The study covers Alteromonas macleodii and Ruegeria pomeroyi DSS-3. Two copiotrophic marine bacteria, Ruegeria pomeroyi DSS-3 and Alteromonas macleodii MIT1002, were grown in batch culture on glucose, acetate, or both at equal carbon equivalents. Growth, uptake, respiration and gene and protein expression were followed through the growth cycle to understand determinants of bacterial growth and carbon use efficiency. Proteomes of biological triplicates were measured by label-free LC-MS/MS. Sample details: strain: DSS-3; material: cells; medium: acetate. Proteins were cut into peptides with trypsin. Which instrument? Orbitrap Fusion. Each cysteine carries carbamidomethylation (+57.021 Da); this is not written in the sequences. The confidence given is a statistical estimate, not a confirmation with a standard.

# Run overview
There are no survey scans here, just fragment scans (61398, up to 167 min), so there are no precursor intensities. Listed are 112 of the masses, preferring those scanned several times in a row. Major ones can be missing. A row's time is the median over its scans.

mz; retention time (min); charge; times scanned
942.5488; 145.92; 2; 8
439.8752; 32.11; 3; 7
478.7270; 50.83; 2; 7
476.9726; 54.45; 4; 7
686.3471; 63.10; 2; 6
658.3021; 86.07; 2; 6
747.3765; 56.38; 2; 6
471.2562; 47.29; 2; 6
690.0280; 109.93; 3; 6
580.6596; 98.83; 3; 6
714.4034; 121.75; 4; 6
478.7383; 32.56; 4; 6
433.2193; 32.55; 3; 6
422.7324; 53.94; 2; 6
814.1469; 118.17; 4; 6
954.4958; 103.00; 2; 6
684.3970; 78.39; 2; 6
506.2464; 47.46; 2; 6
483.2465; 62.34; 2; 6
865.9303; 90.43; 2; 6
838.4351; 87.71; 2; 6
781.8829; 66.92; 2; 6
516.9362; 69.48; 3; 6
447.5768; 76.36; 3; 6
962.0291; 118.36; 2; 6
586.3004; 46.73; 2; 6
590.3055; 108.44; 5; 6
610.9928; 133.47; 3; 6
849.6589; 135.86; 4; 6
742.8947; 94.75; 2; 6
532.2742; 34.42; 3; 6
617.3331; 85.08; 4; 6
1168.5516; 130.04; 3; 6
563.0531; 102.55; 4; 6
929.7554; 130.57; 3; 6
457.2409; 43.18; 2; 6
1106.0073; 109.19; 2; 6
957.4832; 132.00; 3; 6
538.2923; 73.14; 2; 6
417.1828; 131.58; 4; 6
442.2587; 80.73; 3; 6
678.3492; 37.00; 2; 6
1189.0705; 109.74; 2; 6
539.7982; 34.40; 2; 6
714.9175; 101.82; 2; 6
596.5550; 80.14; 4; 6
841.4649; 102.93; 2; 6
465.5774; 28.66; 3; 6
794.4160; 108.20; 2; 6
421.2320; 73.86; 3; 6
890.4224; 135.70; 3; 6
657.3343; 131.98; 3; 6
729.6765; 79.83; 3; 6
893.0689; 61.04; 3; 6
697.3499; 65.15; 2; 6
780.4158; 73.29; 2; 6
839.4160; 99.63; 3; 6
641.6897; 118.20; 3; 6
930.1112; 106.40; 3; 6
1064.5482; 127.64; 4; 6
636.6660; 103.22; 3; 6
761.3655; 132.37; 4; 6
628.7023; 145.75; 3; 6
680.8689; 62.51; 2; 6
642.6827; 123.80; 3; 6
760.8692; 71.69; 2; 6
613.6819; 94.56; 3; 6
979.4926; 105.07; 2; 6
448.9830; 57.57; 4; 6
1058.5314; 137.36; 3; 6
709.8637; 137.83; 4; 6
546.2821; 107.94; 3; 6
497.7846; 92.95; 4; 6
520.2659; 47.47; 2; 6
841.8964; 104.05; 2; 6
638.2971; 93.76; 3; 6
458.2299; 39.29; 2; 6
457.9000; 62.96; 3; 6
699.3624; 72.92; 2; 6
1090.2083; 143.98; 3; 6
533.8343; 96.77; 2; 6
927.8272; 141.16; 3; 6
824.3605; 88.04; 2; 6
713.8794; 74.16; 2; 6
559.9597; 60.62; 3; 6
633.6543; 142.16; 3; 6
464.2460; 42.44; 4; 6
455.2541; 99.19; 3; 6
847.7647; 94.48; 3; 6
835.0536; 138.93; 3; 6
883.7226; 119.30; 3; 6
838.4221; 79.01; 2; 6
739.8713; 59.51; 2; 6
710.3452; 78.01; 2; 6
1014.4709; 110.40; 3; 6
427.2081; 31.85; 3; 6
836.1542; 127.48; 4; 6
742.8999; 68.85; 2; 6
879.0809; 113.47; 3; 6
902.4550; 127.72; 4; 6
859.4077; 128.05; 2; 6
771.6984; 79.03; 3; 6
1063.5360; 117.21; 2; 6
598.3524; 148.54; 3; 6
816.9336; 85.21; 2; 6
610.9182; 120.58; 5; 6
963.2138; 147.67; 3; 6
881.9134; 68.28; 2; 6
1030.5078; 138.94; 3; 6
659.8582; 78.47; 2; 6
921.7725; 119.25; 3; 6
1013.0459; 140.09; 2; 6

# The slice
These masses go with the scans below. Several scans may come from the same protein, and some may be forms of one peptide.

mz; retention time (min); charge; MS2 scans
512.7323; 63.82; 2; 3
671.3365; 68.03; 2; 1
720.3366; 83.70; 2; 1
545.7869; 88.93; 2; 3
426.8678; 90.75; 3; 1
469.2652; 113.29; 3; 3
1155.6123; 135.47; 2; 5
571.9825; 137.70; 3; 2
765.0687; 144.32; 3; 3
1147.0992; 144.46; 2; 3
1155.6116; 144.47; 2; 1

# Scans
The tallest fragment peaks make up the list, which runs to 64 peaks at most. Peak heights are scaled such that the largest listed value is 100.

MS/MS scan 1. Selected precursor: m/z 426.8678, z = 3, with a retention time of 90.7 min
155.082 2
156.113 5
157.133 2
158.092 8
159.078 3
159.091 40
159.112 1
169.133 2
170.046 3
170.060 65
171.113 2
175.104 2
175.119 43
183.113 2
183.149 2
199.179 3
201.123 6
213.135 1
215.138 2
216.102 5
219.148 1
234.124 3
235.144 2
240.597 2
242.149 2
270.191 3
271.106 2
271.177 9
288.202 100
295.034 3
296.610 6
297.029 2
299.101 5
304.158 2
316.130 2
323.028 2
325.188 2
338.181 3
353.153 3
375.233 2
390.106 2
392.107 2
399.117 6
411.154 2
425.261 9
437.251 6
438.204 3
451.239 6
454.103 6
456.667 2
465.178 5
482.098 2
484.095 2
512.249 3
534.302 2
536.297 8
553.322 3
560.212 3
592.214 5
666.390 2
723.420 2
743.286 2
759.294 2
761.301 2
Putative IDs: no peptide assigned

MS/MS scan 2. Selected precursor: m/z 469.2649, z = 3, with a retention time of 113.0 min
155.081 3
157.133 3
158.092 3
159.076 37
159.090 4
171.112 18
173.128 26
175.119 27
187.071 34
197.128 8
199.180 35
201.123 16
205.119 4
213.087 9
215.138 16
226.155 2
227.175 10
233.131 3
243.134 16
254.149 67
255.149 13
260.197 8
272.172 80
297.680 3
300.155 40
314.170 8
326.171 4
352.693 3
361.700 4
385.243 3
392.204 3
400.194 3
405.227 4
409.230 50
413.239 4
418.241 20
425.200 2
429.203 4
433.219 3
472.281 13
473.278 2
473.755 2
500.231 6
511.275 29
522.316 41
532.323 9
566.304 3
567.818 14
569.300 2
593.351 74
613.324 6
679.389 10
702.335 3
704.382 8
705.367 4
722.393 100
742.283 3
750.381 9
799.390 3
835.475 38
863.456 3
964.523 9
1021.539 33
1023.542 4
Putative IDs: {"ASLLGEIEALHPR": 0.99}
Matched peaks: y6 722.39, y2 272.17, y5 593.35, b3-H2O 254.15, y3 409.23, y4 522.32, LGE internal 300.16, y7 835.48, b2 159.08, LL-CO internal 199.18, GE internal 187.07, y9 1021.54, y9++ 511.28, y1 175.12, SL-CO internal 173.13, y7++ 418.24, LG internal 171.11, EI internal 243.13, EI-CO internal 215.14, SL internal 201.12, b11++ 567.82, y2-NH3 255.15, LL internal 227.18, y8 964.52, IEA internal 314.17, y6-H2O 704.38, y6++ 361.70, y3++ 205.12, LLGE internal 413.24, y6-NH3 705.37, y1-NH3 158.09, b4 385.24, y6-H2O++ 352.69, y3-NH3 392.20, y8-H2O++ 473.76

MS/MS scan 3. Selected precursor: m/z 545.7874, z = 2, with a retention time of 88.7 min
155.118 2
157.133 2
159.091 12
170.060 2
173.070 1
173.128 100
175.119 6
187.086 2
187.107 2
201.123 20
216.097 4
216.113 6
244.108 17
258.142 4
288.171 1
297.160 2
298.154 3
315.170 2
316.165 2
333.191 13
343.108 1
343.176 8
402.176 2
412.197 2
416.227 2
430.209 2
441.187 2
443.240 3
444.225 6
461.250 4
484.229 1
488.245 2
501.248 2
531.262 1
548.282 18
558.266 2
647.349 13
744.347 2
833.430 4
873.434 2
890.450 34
Putative IDs: {"TVGWVSQWK": 0.99}
Matched peaks: a2 173.13, y7 890.45, b2 201.12, y4 548.28, GW internal 244.11, y5 647.35, y2 333.19, immonium W 159.09, VGW internal 343.18, b4 444.23, GW-CO internal 216.11, SQ internal 216.10, y6 833.43, b3 258.14, y3 461.25, y3-H2O 443.24, a4 416.23, GWVS internal 430.21, y5-H2O++ 315.17, y2-NH3 316.17, VS internal 187.11, WVSQ internal 501.25, SQW internal 402.18

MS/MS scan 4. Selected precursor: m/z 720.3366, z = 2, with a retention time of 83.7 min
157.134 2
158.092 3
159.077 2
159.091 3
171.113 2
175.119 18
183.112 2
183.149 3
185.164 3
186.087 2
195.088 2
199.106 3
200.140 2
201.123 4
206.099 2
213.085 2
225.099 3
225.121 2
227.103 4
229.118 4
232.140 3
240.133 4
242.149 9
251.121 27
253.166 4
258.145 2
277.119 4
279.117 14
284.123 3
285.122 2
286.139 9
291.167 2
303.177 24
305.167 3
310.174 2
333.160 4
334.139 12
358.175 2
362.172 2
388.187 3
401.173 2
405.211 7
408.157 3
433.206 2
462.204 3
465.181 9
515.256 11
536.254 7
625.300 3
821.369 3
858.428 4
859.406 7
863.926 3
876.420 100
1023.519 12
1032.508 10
Putative IDs: unidentified

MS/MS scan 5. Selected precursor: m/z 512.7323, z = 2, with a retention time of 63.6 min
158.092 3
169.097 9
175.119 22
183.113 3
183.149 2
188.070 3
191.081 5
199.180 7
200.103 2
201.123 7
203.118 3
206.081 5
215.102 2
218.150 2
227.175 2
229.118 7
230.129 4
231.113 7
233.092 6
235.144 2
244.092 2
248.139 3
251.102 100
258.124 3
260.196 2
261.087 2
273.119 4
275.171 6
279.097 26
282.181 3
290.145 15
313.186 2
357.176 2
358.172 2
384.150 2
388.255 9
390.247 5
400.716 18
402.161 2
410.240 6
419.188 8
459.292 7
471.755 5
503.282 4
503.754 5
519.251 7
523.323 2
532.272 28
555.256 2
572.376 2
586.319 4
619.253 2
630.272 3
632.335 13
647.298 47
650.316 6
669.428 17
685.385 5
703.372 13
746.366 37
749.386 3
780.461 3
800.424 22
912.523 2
Putative IDs: {"DYVDIEDR": 0.99}
Matched peaks: a2 251.10, y5 647.30, y6 746.37, y4 532.27, b2 279.10, y1 175.12, y2 290.15, y3 419.19, DI-CO internal 201.12, DI internal 229.12, y2-NH3 273.12, y1-NH3 158.09, y4-NH3++ 258.12, y5-NH3 630.27, VD internal 215.10, y3-NH3 402.16, b2-H2O 261.09

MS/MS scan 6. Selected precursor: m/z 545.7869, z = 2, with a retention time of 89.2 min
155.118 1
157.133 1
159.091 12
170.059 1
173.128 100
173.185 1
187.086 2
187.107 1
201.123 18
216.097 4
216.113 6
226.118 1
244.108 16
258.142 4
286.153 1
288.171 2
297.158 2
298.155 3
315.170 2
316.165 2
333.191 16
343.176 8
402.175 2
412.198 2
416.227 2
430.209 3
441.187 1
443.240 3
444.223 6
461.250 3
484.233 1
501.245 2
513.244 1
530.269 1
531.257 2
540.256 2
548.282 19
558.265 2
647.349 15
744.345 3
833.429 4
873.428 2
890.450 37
The same precursor as scan 3. The peaks in common include that scan's b3, b4, y2, y3, y4, y5, y6 and y7.
Putative IDs: {"TVGWVSQWK": 0.99}
Matched peaks: a2 173.13, y7 890.45, y4 548.28, b2 201.12, GW internal 244.11, y2 333.19, y5 647.35, immonium W 159.09, VGW internal 343.18, GW-CO internal 216.11, b4 444.22, y6 833.43, SQ internal 216.10, b3 258.14, y3-H2O 443.24, y3 461.25, GWVS internal 430.21, y2-NH3 316.17, a4 416.23, y5-H2O++ 315.17, y7-NH3 873.43, SQW internal 402.18, WVSQ internal 501.25, y4-NH3 531.26, y4-H2O 530.27, VS internal 187.11, WV internal 286.15

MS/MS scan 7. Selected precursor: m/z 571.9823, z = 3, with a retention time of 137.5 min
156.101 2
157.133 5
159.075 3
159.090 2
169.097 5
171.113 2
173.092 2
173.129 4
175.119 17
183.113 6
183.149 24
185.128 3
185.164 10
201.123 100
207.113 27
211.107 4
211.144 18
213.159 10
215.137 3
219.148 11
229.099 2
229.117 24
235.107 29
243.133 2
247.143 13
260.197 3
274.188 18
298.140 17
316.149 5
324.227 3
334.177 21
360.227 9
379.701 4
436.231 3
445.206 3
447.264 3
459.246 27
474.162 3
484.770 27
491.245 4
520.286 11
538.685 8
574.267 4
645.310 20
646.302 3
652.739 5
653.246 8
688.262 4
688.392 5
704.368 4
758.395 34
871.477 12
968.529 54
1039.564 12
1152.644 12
Putative IDs: {"DLSFVLAPILADHFR": 0.99}
Matched peaks: a2 201.12, y8 968.53, y6 758.40, SF internal 235.11, y3 459.25, y8++ 484.77, SF-CO internal 207.11, PI-CO internal 183.15, b2 229.12, SFV internal 334.18, y5 645.31, PI internal 211.14, b3-H2O 298.14, y1 175.12, FV internal 247.14, y7 871.48, y9 1039.56, y10 1152.64, y9++ 520.29, FV-CO internal 219.15, VL-CO internal 185.16, VL internal 213.16, FVL internal 360.23, LA-CO internal 157.13, b3 316.15, AP internal 169.10, y6++ 379.70, y4 574.27, b2-H2O 211.11, b4-H2O 445.21, PIL internal 324.23, LA internal 185.13

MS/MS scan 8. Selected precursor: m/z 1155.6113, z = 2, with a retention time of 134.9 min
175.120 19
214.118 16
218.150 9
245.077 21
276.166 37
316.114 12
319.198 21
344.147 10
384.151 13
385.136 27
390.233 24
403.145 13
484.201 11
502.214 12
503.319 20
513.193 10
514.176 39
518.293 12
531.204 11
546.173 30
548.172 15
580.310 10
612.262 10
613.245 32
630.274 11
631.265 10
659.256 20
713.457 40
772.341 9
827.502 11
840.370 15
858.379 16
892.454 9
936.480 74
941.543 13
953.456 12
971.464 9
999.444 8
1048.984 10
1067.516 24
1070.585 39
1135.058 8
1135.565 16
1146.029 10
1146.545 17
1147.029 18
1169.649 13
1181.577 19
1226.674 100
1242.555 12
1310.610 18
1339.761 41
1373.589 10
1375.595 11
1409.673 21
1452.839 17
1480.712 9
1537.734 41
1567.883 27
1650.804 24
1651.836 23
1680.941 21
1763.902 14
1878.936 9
Putative IDs: {"QSADEVLDLLGVENNPILATAK": 0.99}
Matched peaks: y12 1226.67, y13 1339.76, y7 713.46, b5-NH3 514.18, y10 1070.59, b6-NH3 613.25, b4-NH3 385.14, y15 1567.88, b10-NH3 1067.52, y4 390.23, y16 1680.94, DE internal 245.08, y3 319.20, y5 503.32, y14 1452.84, b8 858.38, b8-H2O 840.37, y11 1169.65, SADE internal 403.15, b4-H2O 384.15, y9 941.54, b9-H2O 953.46, ADE internal 316.11, b5 531.20, b6 630.27, y8 827.50, b6-H2O 612.26, b5-H2O 513.19, DEV internal 344.15, y2 218.15, b9 971.46

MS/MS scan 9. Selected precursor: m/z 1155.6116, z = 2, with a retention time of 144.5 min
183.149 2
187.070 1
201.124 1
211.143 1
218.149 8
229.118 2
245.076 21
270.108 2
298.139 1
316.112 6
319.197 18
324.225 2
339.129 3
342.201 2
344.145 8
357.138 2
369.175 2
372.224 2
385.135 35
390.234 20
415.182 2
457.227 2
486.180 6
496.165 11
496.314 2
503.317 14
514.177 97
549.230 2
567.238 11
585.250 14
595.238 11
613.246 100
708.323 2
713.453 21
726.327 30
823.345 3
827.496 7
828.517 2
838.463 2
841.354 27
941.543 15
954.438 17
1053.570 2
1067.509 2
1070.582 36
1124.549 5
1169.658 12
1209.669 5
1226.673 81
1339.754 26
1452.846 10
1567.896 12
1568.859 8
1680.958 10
Same precursor as scan 8, but 10 min later. Recurring here: scan 8's y8, y9, y10, y11, y12, y13, y14 and y16.
Putative IDs: {"QSADEVLDLLGVENNPILATAK": 0.99}
Matched peaks: b6-NH3 613.25, b5-NH3 514.18, y12 1226.67, y10 1070.58, b4-NH3 385.14, b7-NH3 726.33, b8-NH3 841.35, y13 1339.75, DE internal 245.08, y7 713.45, y4 390.23, y3 319.20, b9-NH3 954.44, y9 941.54, y5 503.32, y11 1169.66, y16 1680.96, y14 1452.85, DEV internal 344.15, y2 218.15, y8 827.50, ADE internal 316.11, b11-NH3 1124.55, DEVL internal 457.23, y4-H2O 372.22, EVL internal 342.20, ADEV internal 415.18, PIL internal 324.23, PILAT internal 496.31, PI-CO internal 183.15, EV internal 229.12, b3-NH3 270.11, PI internal 211.14, y2-NH3 201.12, AD internal 187.07

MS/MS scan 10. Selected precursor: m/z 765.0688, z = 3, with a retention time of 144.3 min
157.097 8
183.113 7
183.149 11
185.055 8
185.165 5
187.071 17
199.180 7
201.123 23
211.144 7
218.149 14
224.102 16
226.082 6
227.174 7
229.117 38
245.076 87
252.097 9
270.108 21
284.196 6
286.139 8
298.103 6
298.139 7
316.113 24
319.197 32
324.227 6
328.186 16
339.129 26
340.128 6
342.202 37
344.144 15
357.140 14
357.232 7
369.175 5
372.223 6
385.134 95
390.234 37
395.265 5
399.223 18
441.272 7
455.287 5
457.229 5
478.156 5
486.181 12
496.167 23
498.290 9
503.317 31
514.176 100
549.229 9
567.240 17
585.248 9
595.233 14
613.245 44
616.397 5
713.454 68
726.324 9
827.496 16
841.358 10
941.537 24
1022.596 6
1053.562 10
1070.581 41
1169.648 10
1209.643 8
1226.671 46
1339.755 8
Against scan 8, this peptide measures about 17.02 Da lighter. Shared peaks include that scan's y5, y7, y8, y9, y10, y11, y12 and y13. Moved by the same mass: scan 8's b5 to 514.18, b6 to 613.25, b8 to 841.36.
Putative IDs: {"(pyro)-QSADEVLDLLGVENNPILATAK": 0.99}
Matched peaks: b5 514.18, b4 385.13, DE internal 245.08, y7 713.45, y12 1226.67, b6 613.25, y10 1070.58, EV internal 229.12, y4 390.23, EVL internal 342.20, y3 319.20, y5 503.32, ADE internal 316.11, y9 941.54, y2-NH3 201.12, b5-H2O 496.17, b3 270.11, DLLG internal 399.22, AD internal 187.07, y8 827.50, VLD internal 328.19, DEV internal 344.14, a4 357.14, b6-H2O 595.23, y2 218.15, a5 486.18, PI-CO internal 183.15, y10-NH3 1053.56, y11 1169.65, b8 841.36, b3-H2O 252.10, a6 585.25, b7 726.32, y13 1339.76, GV internal 157.10, GVE internal 286.14, y12-NH3 1209.64, LL internal 227.17, LL-CO internal 199.18, PI internal 211.14, VLDL internal 441.27, y7++ 357.23, ADE-H2O internal 298.10, y4-H2O 372.22, PIL internal 324.23, LLG internal 284.20, LDLL internal 455.29, y6 616.40, DEVL internal 457.23, PILA internal 395.27

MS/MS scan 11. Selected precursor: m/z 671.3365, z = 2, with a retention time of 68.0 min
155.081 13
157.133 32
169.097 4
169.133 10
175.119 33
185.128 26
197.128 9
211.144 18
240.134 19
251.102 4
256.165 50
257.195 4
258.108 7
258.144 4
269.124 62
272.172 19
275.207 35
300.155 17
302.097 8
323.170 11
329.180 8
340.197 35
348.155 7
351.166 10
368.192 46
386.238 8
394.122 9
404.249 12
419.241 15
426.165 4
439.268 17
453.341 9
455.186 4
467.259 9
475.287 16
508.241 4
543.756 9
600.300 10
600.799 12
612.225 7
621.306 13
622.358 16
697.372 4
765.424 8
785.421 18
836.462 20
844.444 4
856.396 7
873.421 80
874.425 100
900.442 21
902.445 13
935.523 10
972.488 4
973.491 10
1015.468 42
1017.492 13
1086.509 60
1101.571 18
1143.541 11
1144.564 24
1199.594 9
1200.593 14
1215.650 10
Putative IDs: {"AALADDYFAEKK": 0.99}
Matched peaks: y9 1086.51, b3 256.17, y8 1015.47, y2 275.21, y7 900.44, y6 785.42, LAD internal 300.16, y4 475.29, y5 622.36, y10++ 13C 600.80, y3 404.25, y10++ 600.30, y9++ 543.76, y10 1199.59, DDY internal 394.12, y3-H2O 386.24, AEK internal 329.18, ADD internal 302.10, FAE internal 348.16, DYF internal 426.17, y8++ 508.24, y2-H2O 257.20
Likely co-fragmented peptide: VPGNVPNQDMLR (2+, m/z 670.34): y1 175.12, b2 197.13, b4 368.19, y3 419.24, b5 467.26, y7 873.42, y8 972.49

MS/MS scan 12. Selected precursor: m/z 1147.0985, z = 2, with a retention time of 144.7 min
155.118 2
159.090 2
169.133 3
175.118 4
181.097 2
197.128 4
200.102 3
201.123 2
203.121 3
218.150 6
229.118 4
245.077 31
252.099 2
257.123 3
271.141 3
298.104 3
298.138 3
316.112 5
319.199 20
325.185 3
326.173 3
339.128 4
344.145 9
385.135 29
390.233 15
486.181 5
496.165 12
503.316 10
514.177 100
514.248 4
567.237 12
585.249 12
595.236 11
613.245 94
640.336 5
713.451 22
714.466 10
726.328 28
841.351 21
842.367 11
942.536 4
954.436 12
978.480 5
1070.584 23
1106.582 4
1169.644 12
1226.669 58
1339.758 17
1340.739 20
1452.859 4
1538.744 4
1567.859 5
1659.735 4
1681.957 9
Same neutral mass as scan 10, in a different charge state and at about the same time. The peaks in common include scan 10's y3, y4, y5, y7, y10, y11, y12 and y13.
Putative IDs: {"(pyro)-QSADEVLDLLGVENNPILATAK": 0.99}
Matched peaks: b5 514.18, b6 613.25, y12 1226.67, DE internal 245.08, b4 385.14, b7 726.33, y10 1070.58, y7 713.45, b8 841.35, y3 319.20, y13 1339.76, y4 390.23, a6 585.25, y11 1169.64, b9 954.44, b5-H2O 496.17, b6-H2O 595.24, y5 503.32, DEV internal 344.15, y2 218.15, y15 1567.86, ADE internal 316.11, a5 486.18, EV internal 229.12, ADE-H2O internal 298.10, NPI internal 325.19, b3-H2O 252.10, y2-NH3 201.12

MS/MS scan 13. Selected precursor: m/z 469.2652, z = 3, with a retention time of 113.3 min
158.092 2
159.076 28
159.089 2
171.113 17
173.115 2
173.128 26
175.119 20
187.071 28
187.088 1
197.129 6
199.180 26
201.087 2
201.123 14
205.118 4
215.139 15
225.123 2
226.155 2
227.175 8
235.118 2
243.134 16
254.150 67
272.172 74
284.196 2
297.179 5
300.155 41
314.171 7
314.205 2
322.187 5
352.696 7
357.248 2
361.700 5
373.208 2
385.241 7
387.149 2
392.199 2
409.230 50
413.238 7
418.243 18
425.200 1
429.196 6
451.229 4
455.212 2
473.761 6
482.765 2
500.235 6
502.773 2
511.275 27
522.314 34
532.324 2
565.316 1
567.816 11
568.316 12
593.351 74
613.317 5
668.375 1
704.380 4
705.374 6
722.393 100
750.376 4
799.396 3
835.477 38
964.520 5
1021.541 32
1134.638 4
The same precursor as scan 2 and at about the same time. Recurring here: that scan's y5, y6, y6++, y7, y7++, y8, y9 and y9++.
Putative IDs: {"ASLLGEIEALHPR": 0.99}
Matched peaks: y6 722.39, y2 272.17, y5 593.35, b3-H2O 254.15, y3 409.23, LGE internal 300.16, y7 835.48, y4 522.31, y9 1021.54, GE internal 187.07, b2 159.08, y9++ 511.28, LL-CO internal 199.18, SL-CO internal 173.13, y1 175.12, y7++ 418.24, LG internal 171.11, EI internal 243.13, EI-CO internal 215.14, SL internal 201.12, b11++ 13C 568.32, b11++ 567.82, LL internal 227.18, IEA internal 314.17, y6-H2O++ 352.70, b4 385.24, LLGE internal 413.24, GEIE internal 429.20, y8-H2O++ 473.76, y6++ 361.70, y8 964.52, y5++ 297.18, ALH internal 322.19, y6-H2O 704.38, EALH internal 451.23, y3++ 205.12, LLG internal 284.20, a4 357.25, y3-NH3 392.20, EA internal 201.09, EI-H2O internal 225.12, SLL internal 314.21, y8++ 482.77, y1-NH3 158.09, HP internal 235.12

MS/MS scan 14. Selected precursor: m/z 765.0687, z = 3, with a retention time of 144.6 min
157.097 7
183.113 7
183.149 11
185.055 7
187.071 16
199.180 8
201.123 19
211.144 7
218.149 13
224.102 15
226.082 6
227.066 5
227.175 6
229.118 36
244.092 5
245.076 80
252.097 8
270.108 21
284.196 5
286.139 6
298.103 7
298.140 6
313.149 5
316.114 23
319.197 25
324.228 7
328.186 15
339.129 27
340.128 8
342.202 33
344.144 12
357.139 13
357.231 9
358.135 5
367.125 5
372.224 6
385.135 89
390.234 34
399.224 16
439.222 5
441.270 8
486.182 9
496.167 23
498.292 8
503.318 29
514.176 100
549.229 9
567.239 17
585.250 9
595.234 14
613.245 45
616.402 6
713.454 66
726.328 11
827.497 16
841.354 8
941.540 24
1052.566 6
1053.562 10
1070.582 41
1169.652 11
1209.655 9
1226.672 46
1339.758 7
The same precursor as scan 10 and at about the same time. Shared peaks include that scan's y7, y7++, y8, y9, y10, y11, y12 and y13.
Putative IDs: {"(pyro)-QSADEVLDLLGVENNPILATAK": 0.99}
Matched peaks: b5 514.18, b4 385.14, DE internal 245.08, y7 713.45, y12 1226.67, b6 613.25, y10 1070.58, EV internal 229.12, y4 390.23, EVL internal 342.20, y5 503.32, y3 319.20, y9 941.54, ADE internal 316.11, b5-H2O 496.17, b3 270.11, y2-NH3 201.12, DLLG internal 399.22, y8 827.50, AD internal 187.07, VLD internal 328.19, b6-H2O 595.23, y2 218.15, a4 357.14, DEV internal 344.14, PI-CO internal 183.15, b7 726.33, y11 1169.65, y10-NH3 1053.56, y7++ 357.23, y12-NH3 1209.66, a6 585.25, a5 486.18, b3-H2O 252.10, LL-CO internal 199.18, VLDL internal 441.27, b8 841.35, GV internal 157.10, y13 1339.76, PI internal 211.14, PIL internal 324.23, ADE-H2O internal 298.10, GVE internal 286.14, EN-H2O internal 226.08, y6 616.40, y10-H2O 1052.57, LL internal 227.18, y4-H2O 372.22, b4-H2O 367.13, EN internal 244.09, ENN internal 358.14, LLG internal 284.20, DE-H2O internal 227.07

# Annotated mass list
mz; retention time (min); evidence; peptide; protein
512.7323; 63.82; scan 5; DYVDIEDR; gltA
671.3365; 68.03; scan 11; AALADDYFAEKK; gltA
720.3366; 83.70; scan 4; no label; -
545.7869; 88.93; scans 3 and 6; TVGWVSQWK; gltA
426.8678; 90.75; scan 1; no label; -
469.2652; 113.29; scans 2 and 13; ASLLGEIEALHPR; Esterase, putative (Q5LSN7)
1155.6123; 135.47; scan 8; QSADEVLDLLGVENNPILATAK; gltA
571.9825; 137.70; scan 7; DLSFVLAPILADHFR; Esterase, putative (Q5LSN7)
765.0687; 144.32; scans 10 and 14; (pyro)-QSADEVLDLLGVENNPILATAK; gltA
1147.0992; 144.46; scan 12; (pyro)-QSADEVLDLLGVENNPILATAK; gltA
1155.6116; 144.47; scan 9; QSADEVLDLLGVENNPILATAK; gltA

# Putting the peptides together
- Scans 2, 7 and 13: 2 peptides of Esterase, putative (SPO1728, Q5LSN7). These scans cover residues 70-84 and 234-246 of its 315 residues.
- Scans 3, 5, 6, 8, 9, 10, 11, 12 and 14: 4 peptides of Citrate synthase (gltA, Q5LRH1). These scans cover residues 323-344, 349-360, 392-400 and 424-431 of its 431 residues.